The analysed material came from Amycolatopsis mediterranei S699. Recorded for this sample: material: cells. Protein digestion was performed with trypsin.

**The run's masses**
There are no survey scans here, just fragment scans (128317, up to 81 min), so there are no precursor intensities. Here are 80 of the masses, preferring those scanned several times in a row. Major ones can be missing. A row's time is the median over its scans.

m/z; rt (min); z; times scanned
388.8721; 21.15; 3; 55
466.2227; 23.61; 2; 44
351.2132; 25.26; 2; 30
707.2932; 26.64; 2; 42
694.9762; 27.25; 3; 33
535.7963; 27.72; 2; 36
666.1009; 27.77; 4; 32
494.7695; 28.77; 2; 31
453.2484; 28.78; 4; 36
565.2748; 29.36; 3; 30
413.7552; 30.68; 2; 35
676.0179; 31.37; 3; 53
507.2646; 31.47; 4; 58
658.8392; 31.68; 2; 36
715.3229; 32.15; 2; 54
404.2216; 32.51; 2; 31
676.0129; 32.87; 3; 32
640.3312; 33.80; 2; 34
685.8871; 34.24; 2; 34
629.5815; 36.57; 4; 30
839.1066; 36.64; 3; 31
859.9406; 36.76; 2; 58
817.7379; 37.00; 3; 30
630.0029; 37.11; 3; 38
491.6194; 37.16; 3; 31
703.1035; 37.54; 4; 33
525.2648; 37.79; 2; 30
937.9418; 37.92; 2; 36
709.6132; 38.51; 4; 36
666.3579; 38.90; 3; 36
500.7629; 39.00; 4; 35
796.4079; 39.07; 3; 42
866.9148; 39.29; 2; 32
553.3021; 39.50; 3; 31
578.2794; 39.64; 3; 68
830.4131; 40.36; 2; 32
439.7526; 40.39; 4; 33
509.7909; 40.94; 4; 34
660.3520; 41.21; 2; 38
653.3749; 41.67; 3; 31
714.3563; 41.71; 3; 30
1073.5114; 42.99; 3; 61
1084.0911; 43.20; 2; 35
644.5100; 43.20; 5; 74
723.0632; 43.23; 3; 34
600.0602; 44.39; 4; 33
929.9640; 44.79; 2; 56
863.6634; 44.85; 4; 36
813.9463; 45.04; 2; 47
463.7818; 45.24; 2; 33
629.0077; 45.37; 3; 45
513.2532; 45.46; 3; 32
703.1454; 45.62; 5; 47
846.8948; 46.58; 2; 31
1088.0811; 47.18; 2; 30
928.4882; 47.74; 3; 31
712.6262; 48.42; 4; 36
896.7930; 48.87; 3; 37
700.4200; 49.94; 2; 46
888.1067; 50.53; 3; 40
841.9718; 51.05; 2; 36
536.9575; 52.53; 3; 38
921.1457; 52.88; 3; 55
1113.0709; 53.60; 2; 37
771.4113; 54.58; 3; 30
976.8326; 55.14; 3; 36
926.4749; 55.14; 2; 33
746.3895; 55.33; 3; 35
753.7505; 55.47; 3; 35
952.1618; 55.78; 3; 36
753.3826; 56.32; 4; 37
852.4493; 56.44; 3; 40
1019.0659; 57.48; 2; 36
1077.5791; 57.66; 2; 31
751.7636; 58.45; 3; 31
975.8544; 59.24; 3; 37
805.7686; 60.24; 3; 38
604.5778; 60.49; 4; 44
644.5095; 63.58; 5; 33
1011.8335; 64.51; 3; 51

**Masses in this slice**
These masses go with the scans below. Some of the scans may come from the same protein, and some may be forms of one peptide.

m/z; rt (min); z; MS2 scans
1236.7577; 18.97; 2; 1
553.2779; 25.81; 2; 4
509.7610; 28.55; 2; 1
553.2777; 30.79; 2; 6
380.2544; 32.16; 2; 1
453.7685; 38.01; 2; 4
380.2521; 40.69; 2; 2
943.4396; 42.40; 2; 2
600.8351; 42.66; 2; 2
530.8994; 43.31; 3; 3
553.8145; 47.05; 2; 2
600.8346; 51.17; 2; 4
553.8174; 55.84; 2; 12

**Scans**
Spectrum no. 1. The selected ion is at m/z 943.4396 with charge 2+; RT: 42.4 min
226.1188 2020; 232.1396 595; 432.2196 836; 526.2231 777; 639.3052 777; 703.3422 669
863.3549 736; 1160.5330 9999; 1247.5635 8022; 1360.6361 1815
Labelled peaks: {"y2+ +GR": 232.14, "y4+ +AE": 432.22, "y7+ +GVD": 703.34, "y8+ +C[+57.0215]": 863.35, "y11+ +PVT": 1160.53, "y12+ +S": 1247.56, "y13+ +L": 1360.64, "b6+": 526.22, "b7+ +L": 639.31, "int PQ": 226.12}
Match: ADGGPQLSPVTC[+57.0215]GVDAEGR (90%)
Protein: Pyridoxamine 5'-phosphate oxidase (RAM_00765, A0A9R0NQA3)

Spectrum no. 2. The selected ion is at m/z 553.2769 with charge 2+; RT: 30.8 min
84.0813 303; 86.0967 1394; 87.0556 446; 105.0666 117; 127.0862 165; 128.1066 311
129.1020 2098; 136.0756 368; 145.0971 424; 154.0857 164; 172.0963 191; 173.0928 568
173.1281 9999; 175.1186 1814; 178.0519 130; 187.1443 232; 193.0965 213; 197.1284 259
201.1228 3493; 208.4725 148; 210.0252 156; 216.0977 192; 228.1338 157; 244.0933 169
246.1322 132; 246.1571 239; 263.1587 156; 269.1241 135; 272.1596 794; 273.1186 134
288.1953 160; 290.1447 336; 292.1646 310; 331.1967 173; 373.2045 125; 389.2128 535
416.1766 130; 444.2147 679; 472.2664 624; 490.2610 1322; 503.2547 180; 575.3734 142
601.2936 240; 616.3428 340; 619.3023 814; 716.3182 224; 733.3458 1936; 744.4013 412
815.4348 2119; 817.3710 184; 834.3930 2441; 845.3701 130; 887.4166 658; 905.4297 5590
Labelled peaks: {"y1+ +R": 175.12, "y2+ +D": 290.14, "y3+ +V": 389.21, "y4+ +T": 490.26, "y5+ +E": 619.30, "y6+ +N": 733.35, "y7+ +T": 834.39, "y8+ +A": 905.43, "b2+ +SI": 201.12, "b3+ +A": 272.16, "b4+ +T": 373.20, "y2-NH3+": 273.12, "y5-H2O+": 601.29, "y6-NH3+": 716.32, "y7-NH3+": 817.37, "y8-H2O+": 887.42, "y8-H2O++": 444.21, "a2+": 173.13, "int AT-CO": 145.10, "int AT": 173.09, "int TN": 216.10, "int NE": 244.09, "int ATNE": 416.18, "immonium L/I": 86.10, "immonium N": 87.06}
Match: SIATNETVDR (99%)
Protein: Pyridoxamine 5'-phosphate oxidase (RAM_00765, A0A9R0NQA3)
Probably co-isolated: YKAQLQEAR, charge 2, m/z 553.80; its peaks: y2+ 246.16, b2+ 292.16, y4+ 503.25, y5+ 616.34, y6+ 744.40, y7+ 815.43

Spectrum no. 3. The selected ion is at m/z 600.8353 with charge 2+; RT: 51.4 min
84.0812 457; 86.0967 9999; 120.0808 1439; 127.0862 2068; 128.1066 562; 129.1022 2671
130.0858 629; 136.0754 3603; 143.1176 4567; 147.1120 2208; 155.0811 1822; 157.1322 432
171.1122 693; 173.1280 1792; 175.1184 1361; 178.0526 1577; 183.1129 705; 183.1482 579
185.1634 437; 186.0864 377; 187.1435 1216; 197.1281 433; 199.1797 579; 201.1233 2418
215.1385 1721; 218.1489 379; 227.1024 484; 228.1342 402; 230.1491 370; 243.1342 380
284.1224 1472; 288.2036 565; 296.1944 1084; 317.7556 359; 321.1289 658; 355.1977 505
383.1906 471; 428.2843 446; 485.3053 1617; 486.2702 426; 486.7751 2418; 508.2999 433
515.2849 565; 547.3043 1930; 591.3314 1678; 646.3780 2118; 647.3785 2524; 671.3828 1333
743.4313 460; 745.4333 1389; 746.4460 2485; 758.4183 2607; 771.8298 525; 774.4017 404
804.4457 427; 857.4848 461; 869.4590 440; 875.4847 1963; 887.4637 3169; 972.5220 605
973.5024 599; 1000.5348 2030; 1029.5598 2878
Labelled peaks: {"y1+ +K": 147.11, "y2+ +A": 218.15, "y4+ +PI": 428.28, "y5+ +G": 485.31, "y6+ +W": 671.38, "y7+ +S": 758.42, "y8+ +E": 887.46, "y9+ +I": 1000.53, "b2+ +VT": 201.12, "y1-H2O+": 129.10, "y1-NH3+": 130.09, "b2-H2O+": 183.11, "b3-H2O+": 296.19, "a2+": 173.13, "immonium K-NH3": 84.08, "immonium L/I": 86.10}
Match: VTIESWGPIAK (99%)
Protein: Pyridoxamine 5'-phosphate oxidase (RAM_00765, A0A9R0NQA3)

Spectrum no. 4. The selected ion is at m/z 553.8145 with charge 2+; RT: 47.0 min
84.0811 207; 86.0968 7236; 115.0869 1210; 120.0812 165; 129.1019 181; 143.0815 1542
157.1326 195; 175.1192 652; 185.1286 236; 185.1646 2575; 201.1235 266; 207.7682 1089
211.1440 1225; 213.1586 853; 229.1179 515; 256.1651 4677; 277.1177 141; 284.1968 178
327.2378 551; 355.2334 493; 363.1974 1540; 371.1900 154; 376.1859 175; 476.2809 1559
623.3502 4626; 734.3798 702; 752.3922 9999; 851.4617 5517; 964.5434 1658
Labelled peaks: {"y1+ +R": 175.12, "y3+ +ST": 363.20, "y4+ +L": 476.28, "y5+ +F": 623.35, "y6+ +E": 752.39, "y7+ +V": 851.46, "y8+ +L": 964.54, "b2+ +AA": 143.08, "b3+ +L": 256.17, "b4+ +V": 355.23, "y6-H2O+": 734.38, "a2+": 115.09, "a4+": 327.24, "int AL-CO": 157.13, "int AL": 185.13, "int LV-CO": 185.16, "int LS": 201.12, "int LV": 213.16, "int VE": 229.12, "int EF": 277.12, "int ALV": 284.20, "int VEF": 376.19, "immonium L/I": 86.10, "immonium F": 120.08}
Match: AALVEFLSTR (99%)
Protein: Pyridoxamine 5'-phosphate oxidase (RAM_00765, A0A9R0NQA3)

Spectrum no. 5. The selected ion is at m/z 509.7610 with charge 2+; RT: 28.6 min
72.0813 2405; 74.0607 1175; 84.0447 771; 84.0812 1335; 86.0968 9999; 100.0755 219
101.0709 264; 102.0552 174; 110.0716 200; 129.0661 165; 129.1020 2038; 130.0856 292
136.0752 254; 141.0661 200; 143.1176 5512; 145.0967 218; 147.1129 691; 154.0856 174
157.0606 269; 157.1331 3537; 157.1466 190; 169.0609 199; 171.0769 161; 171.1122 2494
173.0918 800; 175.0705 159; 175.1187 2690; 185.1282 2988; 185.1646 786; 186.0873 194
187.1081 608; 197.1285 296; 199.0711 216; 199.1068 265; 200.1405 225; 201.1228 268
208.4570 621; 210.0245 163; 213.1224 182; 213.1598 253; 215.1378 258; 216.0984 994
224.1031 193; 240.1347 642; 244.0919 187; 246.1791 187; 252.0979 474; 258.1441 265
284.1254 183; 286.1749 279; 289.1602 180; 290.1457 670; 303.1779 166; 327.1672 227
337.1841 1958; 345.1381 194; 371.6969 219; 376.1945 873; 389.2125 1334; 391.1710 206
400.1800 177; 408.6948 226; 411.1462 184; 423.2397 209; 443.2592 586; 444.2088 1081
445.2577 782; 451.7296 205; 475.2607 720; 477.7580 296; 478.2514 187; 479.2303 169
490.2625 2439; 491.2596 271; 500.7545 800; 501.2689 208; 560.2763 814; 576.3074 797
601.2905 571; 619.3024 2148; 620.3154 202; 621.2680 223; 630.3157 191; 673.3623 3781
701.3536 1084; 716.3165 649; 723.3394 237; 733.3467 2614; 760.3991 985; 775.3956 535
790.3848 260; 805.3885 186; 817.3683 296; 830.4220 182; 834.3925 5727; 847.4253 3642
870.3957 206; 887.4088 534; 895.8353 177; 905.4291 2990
Against scan 2, this peptide measures about 87.03 Da lighter. The peaks in common include that scan's y1+, y2+, y3+, y4+, y5+, y6+, y7+ and y8+. Moved by the same mass: that scan's b3+ to 185.13 (b2+ here), b4+ to 286.17 (b3+ here).
Labelled peaks: {"y1+ +R": 175.12, "y2+ +D": 290.15, "y3+ +V": 389.21, "y4+ +T": 490.26, "y5+ +E": 619.30, "y6+ +N": 733.35, "y7+ +T": 834.39, "y8+ +A": 905.43, "b2+ +IA": 185.13, "b3+ +T": 286.17, "b6+ +NET": 630.32, "y5-H2O+": 601.29, "y6-NH3+": 716.32, "y7-NH3+": 817.37, "y7-H2O++": 408.69, "y8-H2O+": 887.41, "y8-H2O++": 444.21, "a2+": 157.13, "parent-H2O++": 500.75, "int AT-CO": 145.10, "int AT": 173.09, "int TV": 201.12, "int TN": 216.10, "int NE": 244.09, "int TNE": 345.14, "immonium V": 72.08, "immonium T": 74.06, "immonium E-H2O": 84.04, "immonium L/I": 86.10, "immonium E": 102.06}
Match: IATNETVDR (99%)
Protein: Pyridoxamine 5'-phosphate oxidase (RAM_00765, A0A9R0NQA3)

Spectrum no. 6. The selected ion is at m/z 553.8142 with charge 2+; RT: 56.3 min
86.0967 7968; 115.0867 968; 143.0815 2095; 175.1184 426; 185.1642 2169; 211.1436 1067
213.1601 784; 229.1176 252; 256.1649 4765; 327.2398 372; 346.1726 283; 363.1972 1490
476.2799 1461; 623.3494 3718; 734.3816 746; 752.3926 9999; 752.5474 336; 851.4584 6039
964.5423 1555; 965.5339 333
The same precursor as scan 4, but 9 min later. Recurring here: scan 4's b3+, y1+, y3+, y4+, y5+, y6+, y7+ and y8+.
Labelled peaks: {"y1+ +R": 175.12, "y3+ +ST": 363.20, "y4+ +L": 476.28, "y5+ +F": 623.35, "y6+ +E": 752.39, "y7+ +V": 851.46, "y8+ +L": 964.54, "b2+ +AA": 143.08, "b3+ +L": 256.16, "y3-NH3+": 346.17, "y6-H2O+": 734.38, "a2+": 115.09, "int LV-CO": 185.16, "int LV": 213.16, "int VE": 229.12, "immonium L/I": 86.10}
Match: AALVEFLSTR (99%)
Protein: Pyridoxamine 5'-phosphate oxidase (RAM_00765, A0A9R0NQA3)

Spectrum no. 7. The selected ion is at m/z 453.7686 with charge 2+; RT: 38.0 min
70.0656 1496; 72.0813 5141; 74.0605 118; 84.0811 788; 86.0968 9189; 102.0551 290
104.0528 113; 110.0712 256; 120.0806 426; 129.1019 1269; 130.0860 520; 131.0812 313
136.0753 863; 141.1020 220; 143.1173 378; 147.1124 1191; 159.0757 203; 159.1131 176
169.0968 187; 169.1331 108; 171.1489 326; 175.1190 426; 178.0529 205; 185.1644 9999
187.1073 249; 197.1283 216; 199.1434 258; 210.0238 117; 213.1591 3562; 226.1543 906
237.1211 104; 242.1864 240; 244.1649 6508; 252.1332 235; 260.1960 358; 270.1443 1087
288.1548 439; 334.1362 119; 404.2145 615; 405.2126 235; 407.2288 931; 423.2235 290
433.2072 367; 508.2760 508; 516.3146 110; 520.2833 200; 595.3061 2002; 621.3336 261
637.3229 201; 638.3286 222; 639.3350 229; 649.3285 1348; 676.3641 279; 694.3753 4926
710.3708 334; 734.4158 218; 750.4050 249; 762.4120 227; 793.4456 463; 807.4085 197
Labelled peaks: {"y1+ +K": 147.11, "y2+ +P": 244.16, "y3+ +Y": 407.23, "y4+ +T": 508.28, "y5+ +S": 595.31, "y6+ +V": 694.38, "y7+ +V": 793.45, "b2+ +LV": 213.16, "y1-H2O+": 129.10, "y1-NH3+": 130.09, "y2-H2O+": 226.15, "y6-H2O+": 676.36, "a2+": 185.16, "int VS-CO": 159.11, "int VS-H2O": 169.10, "int VV-CO": 171.15, "int VS": 187.11, "int VV": 199.14, "int VST-H2O": 270.14, "int VST": 288.15, "immonium P": 70.07, "immonium V": 72.08, "immonium T": 74.06, "immonium K-NH3": 84.08, "immonium L/I": 86.10, "immonium Y": 136.08}
Match: LVVSTYPK (99%)
Protein: Pyridoxamine 5'-phosphate oxidase (RAM_00765, A0A9R0NQA3)

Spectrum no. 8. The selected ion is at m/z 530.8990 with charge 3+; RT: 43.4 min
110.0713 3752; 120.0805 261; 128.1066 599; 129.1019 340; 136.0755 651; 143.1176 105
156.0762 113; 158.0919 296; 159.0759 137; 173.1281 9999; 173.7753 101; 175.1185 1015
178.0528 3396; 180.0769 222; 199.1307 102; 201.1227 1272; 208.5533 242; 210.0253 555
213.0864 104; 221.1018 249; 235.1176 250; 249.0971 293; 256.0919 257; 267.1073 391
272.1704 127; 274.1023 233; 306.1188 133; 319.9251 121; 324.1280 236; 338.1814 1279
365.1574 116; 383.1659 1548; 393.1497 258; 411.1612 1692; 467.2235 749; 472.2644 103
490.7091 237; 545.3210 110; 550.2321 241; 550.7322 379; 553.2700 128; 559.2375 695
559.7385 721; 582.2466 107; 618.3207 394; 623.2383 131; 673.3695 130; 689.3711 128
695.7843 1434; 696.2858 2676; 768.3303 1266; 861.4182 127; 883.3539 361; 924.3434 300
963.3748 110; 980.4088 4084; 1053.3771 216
Labelled peaks: {"y1+ +R": 175.12, "y2+ +Y": 338.18, "y3+ +E": 467.22, "y4+ +D": 582.25, "y5+ +W": 768.33, "y6+ +D": 883.35, "y7+ +P": 980.41, "y7++": 490.71, "y8++ +H": 559.24, "y11++ +SGE": 695.78, "b2+ +SI": 201.12, "y1-NH3+": 158.09, "y7-NH3+": 963.37, "y8-H2O++": 550.23, "a2+": 173.13, "int PD": 213.09, "int HP": 235.12, "int EH-H2O": 249.10, "int SGE-H2O": 256.09, "int EH": 267.11, "int SGE": 274.10, "int GEH-H2O": 306.12, "int GEH": 324.13, "int SGEH": 411.16, "immonium H": 110.07, "immonium Y": 136.08, "y8++ isotope": 559.74}
Match: SISGEHPDWDEYR (99%)
Protein: Pyridoxamine 5'-phosphate oxidase (RAM_00765, A0A9R0NQA3)

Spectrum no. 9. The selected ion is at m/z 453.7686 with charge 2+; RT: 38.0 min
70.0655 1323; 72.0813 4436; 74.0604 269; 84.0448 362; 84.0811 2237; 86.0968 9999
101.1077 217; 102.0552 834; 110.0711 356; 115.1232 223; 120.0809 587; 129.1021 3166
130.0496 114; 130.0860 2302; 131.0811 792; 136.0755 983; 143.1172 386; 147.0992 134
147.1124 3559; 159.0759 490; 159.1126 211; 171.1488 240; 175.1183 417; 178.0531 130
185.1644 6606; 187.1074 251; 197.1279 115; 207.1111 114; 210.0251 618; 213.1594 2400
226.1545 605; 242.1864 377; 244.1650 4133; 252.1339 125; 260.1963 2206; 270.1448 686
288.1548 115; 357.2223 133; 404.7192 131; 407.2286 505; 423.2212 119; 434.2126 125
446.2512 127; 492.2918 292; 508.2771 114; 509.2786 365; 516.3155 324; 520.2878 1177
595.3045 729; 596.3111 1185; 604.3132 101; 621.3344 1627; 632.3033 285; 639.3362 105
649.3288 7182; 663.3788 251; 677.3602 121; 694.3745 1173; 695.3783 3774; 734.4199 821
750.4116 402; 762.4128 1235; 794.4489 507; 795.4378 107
Same precursor as scan 7 and at about the same time. Shared peaks include scan 7's b2+, y1+, y2+, y3+, y4+, y5+ and y6+.
Labelled peaks: {"y1+ +K": 147.11, "y2+ +P": 244.17, "y3+ +Y": 407.23, "y4+ +T": 508.28, "y5+ +S": 595.30, "y6+ +V": 694.37, "b2+ +LV": 213.16, "y1-H2O+": 129.10, "y1-NH3+": 130.09, "y2-H2O+": 226.15, "a2+": 185.16, "int VS-CO": 159.11, "int VS": 187.11, "int VST-H2O": 270.14, "int VST": 288.15, "immonium P": 70.07, "immonium V": 72.08, "immonium T": 74.06, "immonium K-NH3": 84.08, "immonium L/I": 86.10, "immonium K": 101.11, "immonium Y": 136.08}
Match: LVVSTYPK (99%)
Protein: Pyridoxamine 5'-phosphate oxidase (RAM_00765, A0A9R0NQA3)

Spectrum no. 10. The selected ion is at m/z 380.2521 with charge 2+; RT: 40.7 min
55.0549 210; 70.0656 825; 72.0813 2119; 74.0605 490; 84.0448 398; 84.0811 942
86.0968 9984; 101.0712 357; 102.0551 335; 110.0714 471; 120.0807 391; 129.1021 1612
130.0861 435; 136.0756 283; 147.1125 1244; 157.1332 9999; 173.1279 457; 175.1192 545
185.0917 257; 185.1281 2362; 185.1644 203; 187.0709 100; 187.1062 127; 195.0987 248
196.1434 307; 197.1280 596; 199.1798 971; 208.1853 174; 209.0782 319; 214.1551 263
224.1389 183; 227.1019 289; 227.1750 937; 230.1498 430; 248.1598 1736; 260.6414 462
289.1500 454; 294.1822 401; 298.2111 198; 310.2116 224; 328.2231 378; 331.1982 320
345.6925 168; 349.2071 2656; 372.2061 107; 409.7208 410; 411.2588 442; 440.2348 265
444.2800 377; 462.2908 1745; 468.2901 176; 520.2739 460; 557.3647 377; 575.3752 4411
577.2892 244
Labelled peaks: {"y1+ +K": 147.11, "y2+ +T": 248.16, "y3+ +T": 349.21, "y4+ +L": 462.29, "y5+ +L": 575.38, "b2+ +AI": 185.13, "b3+ +L": 298.21, "y1-H2O+": 129.10, "y1-NH3+": 130.09, "y2-H2O+": 230.15, "y3-H2O+": 331.20, "y4-H2O+": 444.28, "y5-H2O+": 557.36, "a2+": 157.13, "int IL-CO": 199.18, "int IL": 227.18, "int LLT-H2O": 310.21, "int LLT": 328.22, "immonium T": 74.06, "immonium K-NH3": 84.08, "immonium L/I": 86.10}
Match: AILLTTK (99%)
Protein: Pyridoxamine 5'-phosphate oxidase (RAM_00765, A0A9R0NQA3)

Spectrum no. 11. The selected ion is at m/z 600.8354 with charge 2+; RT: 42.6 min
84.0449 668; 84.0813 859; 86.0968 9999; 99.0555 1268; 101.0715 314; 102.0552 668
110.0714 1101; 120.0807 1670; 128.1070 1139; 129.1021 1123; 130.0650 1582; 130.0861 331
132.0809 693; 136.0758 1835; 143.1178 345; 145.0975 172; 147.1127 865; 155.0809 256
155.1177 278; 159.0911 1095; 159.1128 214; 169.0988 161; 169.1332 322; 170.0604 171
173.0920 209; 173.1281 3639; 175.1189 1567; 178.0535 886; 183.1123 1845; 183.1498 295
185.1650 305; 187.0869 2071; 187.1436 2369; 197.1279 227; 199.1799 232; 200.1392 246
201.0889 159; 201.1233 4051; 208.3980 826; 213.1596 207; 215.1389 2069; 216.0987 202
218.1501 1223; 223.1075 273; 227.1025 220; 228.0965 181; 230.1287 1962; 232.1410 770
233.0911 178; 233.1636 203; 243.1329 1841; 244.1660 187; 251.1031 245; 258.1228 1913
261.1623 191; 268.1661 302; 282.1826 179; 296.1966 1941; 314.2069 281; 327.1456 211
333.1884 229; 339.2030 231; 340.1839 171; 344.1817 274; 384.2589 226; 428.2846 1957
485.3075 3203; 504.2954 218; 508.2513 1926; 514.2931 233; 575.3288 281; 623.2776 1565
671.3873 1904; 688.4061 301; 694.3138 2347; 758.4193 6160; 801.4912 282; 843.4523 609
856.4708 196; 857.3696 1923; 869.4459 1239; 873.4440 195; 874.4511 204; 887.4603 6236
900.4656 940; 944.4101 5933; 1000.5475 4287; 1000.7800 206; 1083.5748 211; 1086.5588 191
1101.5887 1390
The same precursor as scan 3, but 9 min earlier. Recurring here: scan 3's y1+, y2+, y4+, y5+, y6+, y7+, y8+ and y9+.
Labelled peaks: {"y1+ +K": 147.11, "y2+ +A": 218.15, "y4+ +PI": 428.28, "y5+ +G": 485.31, "y6+ +W": 671.39, "y7+ +S": 758.42, "y8+ +E": 887.46, "y9+ +I": 1000.55, "y10+ +T": 1101.59, "b2+ +VT": 201.12, "b3+ +I": 314.21, "y1-H2O+": 129.10, "y1-NH3+": 130.09, "y2-H2O+": 200.14, "y8-H2O+": 869.45, "y10-H2O+": 1083.57, "b2-H2O+": 183.11, "b3-H2O+": 296.20, "a2+": 173.13, "int GP": 155.08, "int TI-CO": 187.14, "int TI-H2O": 197.13, "int TI": 215.14, "int IE": 243.13, "int GPI": 268.17, "int PIA": 282.18, "int GPIA": 339.20, "int TIE": 344.18, "immonium E-H2O": 84.04, "immonium K-NH3": 84.08, "immonium L/I": 86.10, "immonium E": 102.06, "immonium W": 159.09}
Match: VTIESWGPIAK (99%)
Protein: Pyridoxamine 5'-phosphate oxidase (RAM_00765, A0A9R0NQA3)
Probably co-isolated: AWSYADFEGR, charge 2, m/z 601.27; its peaks: y1+ 175.12, y2+ 232.14, b2+ 258.12, y4+ 508.25, y5+ 623.28, y6+ 694.31, y8+ 944.41

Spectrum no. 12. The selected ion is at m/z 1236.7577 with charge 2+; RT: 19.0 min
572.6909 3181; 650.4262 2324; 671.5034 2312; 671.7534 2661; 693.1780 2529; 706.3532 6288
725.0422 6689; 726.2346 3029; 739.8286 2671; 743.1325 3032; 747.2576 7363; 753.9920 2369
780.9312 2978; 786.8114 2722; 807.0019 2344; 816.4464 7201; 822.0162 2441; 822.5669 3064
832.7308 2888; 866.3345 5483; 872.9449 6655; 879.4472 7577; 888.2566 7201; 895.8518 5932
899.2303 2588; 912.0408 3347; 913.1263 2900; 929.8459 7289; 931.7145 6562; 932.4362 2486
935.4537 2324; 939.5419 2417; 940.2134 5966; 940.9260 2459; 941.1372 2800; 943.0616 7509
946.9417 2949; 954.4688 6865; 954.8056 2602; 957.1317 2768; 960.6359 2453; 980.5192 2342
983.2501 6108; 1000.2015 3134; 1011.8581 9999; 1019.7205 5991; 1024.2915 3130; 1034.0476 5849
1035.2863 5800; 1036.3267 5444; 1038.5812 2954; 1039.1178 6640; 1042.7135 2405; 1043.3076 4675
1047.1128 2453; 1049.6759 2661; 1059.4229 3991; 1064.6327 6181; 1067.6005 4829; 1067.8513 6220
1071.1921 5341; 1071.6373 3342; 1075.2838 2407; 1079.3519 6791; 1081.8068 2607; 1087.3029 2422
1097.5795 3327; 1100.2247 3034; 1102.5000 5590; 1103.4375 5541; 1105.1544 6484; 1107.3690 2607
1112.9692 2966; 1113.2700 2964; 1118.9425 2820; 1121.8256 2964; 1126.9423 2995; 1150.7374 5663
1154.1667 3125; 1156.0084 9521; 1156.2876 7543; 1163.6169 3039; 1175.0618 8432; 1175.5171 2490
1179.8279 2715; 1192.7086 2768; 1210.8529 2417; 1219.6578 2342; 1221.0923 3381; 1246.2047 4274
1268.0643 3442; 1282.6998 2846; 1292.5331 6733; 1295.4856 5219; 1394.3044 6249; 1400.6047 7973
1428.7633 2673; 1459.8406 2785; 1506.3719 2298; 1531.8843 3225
Labelled peaks: no ion series assigned
Match: none found

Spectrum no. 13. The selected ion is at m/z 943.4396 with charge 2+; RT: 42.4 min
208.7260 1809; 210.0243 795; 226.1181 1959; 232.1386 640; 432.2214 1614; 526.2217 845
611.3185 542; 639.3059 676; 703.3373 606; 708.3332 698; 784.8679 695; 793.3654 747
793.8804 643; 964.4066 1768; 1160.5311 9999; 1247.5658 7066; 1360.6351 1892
The same precursor as scan 1 and at about the same time. Recurring here: scan 1's b6+, b7+, y2+, y4+, y7+, y11+, y12+ and y13+.
Labelled peaks: {"y2+ +GR": 232.14, "y4+ +AE": 432.22, "y7+ +GVD": 703.34, "y9+ +TC[+57.0215]": 964.41, "y11+ +PV": 1160.53, "y12+ +S": 1247.57, "y13+ +L": 1360.64, "y15++ +PQ": 793.37, "b6+": 526.22, "b7+ +L": 639.31, "y15-NH3++": 784.87, "b8-H2O+": 708.33, "int PQ": 226.12}
Match: ADGGPQLSPVTC[+57.0215]GVDAEGR (90%)
Protein: Pyridoxamine 5'-phosphate oxidase (RAM_00765, A0A9R0NQA3)

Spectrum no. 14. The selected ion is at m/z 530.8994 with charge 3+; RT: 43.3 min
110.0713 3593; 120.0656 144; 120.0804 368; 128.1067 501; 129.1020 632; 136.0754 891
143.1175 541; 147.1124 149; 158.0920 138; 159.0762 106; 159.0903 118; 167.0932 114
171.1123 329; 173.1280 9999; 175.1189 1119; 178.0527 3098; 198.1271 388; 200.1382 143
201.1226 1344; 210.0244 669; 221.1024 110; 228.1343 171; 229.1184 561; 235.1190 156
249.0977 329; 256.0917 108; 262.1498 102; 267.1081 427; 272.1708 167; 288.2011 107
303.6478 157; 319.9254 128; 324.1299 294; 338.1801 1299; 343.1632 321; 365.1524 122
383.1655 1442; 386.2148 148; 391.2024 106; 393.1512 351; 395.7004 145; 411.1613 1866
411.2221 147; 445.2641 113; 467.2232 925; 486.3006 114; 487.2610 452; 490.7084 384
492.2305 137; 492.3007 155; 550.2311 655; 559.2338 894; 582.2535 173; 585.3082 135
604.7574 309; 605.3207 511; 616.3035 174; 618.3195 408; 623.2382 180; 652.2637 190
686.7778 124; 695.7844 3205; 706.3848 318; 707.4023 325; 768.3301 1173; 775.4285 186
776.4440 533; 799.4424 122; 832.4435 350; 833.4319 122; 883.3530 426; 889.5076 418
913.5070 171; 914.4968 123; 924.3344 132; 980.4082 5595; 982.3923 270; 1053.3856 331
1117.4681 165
The same precursor as scan 8 and at about the same time. Recurring here: that scan's y3+, y4+, y5+, y6+, y7+, y7++, y8++ and y11++.
Labelled peaks: {"y1+ +R": 175.12, "y2+ +Y": 338.18, "y3+ +E": 467.22, "y4+ +D": 582.25, "y5+ +W": 768.33, "y6+ +D": 883.35, "y7+ +P": 980.41, "y7++": 490.71, "y8+ +H": 1117.47, "y8++": 559.23, "y10++ +GE": 652.26, "y11++ +S": 695.78, "b2+ +SI": 201.12, "y1-NH3+": 158.09, "y8-H2O++": 550.23, "y11-H2O++": 686.78, "a2+": 173.13, "int HP": 235.12, "int EH-H2O": 249.10, "int EH": 267.11, "int GEH": 324.13, "int SGEH": 411.16, "immonium H": 110.07, "immonium Y": 136.08, "immonium W": 159.09}
Match: SISGEHPDWDEYR (99%)
Protein: Pyridoxamine 5'-phosphate oxidase (RAM_00765, A0A9R0NQA3)

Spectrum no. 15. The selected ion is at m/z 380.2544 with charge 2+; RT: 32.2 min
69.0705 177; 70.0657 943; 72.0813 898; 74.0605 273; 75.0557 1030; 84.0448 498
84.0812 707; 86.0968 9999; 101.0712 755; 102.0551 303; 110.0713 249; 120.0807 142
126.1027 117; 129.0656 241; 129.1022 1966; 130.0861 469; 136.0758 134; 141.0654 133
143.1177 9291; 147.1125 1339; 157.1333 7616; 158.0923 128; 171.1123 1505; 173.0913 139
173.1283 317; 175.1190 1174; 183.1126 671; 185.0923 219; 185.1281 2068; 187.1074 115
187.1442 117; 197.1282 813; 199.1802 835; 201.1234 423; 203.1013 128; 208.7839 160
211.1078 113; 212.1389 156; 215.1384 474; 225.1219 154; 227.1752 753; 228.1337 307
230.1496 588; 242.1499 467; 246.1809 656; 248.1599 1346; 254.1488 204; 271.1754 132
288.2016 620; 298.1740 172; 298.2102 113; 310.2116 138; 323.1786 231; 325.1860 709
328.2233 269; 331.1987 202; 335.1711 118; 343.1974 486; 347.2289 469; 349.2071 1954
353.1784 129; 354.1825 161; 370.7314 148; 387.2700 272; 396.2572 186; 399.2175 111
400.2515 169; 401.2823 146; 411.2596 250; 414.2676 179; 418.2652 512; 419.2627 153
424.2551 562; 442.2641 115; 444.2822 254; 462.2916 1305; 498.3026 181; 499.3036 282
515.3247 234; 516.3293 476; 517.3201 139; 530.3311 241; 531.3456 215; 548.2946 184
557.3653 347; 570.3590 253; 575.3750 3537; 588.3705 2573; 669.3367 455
Same precursor as scan 10, but 9 min earlier. The peaks in common include that scan's b2+, b3+, y1+, y2+, y3+, y4+ and y5+.
Labelled peaks: {"y1+ +K": 147.11, "y2+ +T": 248.16, "y3+ +T": 349.21, "y4+ +L": 462.29, "y5+ +L": 575.38, "b2+ +AI": 185.13, "b3+ +L": 298.21, "y1-H2O+": 129.10, "y1-NH3+": 130.09, "y2-H2O+": 230.15, "y3-H2O+": 331.20, "y4-H2O+": 444.28, "y5-H2O+": 557.37, "a2+": 157.13, "int TT-H2O": 185.09, "int LT-CO": 187.14, "int LT-H2O": 197.13, "int IL-CO": 199.18, "int TT": 203.10, "int LT": 215.14, "int IL": 227.18, "int LLT-H2O": 310.21, "int LLT": 328.22, "immonium T": 74.06, "immonium K-NH3": 84.08, "immonium L/I": 86.10}
Match: AILLTTK (99%)
Protein: Pyridoxamine 5'-phosphate oxidase (RAM_00765, A0A9R0NQA3)

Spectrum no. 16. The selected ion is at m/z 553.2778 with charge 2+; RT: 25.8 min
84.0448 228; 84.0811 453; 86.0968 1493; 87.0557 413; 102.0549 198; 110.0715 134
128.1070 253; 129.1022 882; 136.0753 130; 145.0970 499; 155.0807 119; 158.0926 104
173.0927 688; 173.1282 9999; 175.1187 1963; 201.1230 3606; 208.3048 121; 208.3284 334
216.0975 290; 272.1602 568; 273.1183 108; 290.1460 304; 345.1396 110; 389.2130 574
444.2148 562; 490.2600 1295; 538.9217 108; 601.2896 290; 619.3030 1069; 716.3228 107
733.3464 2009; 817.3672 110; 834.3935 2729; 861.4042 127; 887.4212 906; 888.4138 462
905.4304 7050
Same precursor as scan 2, but 5 min earlier. Recurring here: scan 2's y1+, y2+, y3+, y4+, y5+, y6+, y7+ and y8+.
Labelled peaks: {"y1+ +R": 175.12, "y2+ +D": 290.15, "y3+ +V": 389.21, "y4+ +T": 490.26, "y5+ +E": 619.30, "y6+ +N": 733.35, "y7+ +T": 834.39, "y8+ +A": 905.43, "b2+ +SI": 201.12, "b3+ +A": 272.16, "y1-NH3+": 158.09, "y2-NH3+": 273.12, "y5-H2O+": 601.29, "y6-NH3+": 716.32, "y7-NH3+": 817.37, "y8-H2O+": 887.42, "y8-H2O++": 444.21, "a2+": 173.13, "int AT-CO": 145.10, "int AT-H2O": 155.08, "int AT": 173.09, "int TN": 216.10, "int TNE": 345.14, "immonium E-H2O": 84.04, "immonium L/I": 86.10, "immonium N": 87.06, "immonium E": 102.05}
Match: SIATNETVDR (99%)
Protein: Pyridoxamine 5'-phosphate oxidase (RAM_00765, A0A9R0NQA3)

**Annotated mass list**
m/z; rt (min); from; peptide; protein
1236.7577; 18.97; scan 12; unknown; -
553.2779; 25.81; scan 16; SIATNETVDR; Pyridoxamine 5'-phosphate oxidase (A0A9R0NQA3)
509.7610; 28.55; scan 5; IATNETVDR; Pyridoxamine 5'-phosphate oxidase (A0A9R0NQA3)
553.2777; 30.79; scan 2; SIATNETVDR; Pyridoxamine 5'-phosphate oxidase (A0A9R0NQA3)
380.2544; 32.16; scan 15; AILLTTK; Pyridoxamine 5'-phosphate oxidase (A0A9R0NQA3)
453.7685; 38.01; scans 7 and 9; LVVSTYPK; Pyridoxamine 5'-phosphate oxidase (A0A9R0NQA3)
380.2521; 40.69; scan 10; AILLTTK; Pyridoxamine 5'-phosphate oxidase (A0A9R0NQA3)
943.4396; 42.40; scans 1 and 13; ADGGPQLSPVTC[+57.0215]GVDAEGR; Pyridoxamine 5'-phosphate oxidase (A0A9R0NQA3)
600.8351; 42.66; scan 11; VTIESWGPIAK; Pyridoxamine 5'-phosphate oxidase (A0A9R0NQA3)
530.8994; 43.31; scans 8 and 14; SISGEHPDWDEYR; Pyridoxamine 5'-phosphate oxidase (A0A9R0NQA3)
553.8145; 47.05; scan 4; AALVEFLSTR; Pyridoxamine 5'-phosphate oxidase (A0A9R0NQA3)
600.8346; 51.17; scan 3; VTIESWGPIAK; Pyridoxamine 5'-phosphate oxidase (A0A9R0NQA3)
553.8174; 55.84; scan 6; AALVEFLSTR; Pyridoxamine 5'-phosphate oxidase (A0A9R0NQA3)

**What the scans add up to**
- Scans 1, 2, 3, 4, 5, 6, 7, 8, 9, 10, 11, 13, 14, 15 and 16: 8 peptides of Pyridoxamine 5'-phosphate oxidase (RAM_00765, A0A9R0NQA3). These scans cover residues 4-23, 26-59, 110-122 and 135-145 of its 153 residues.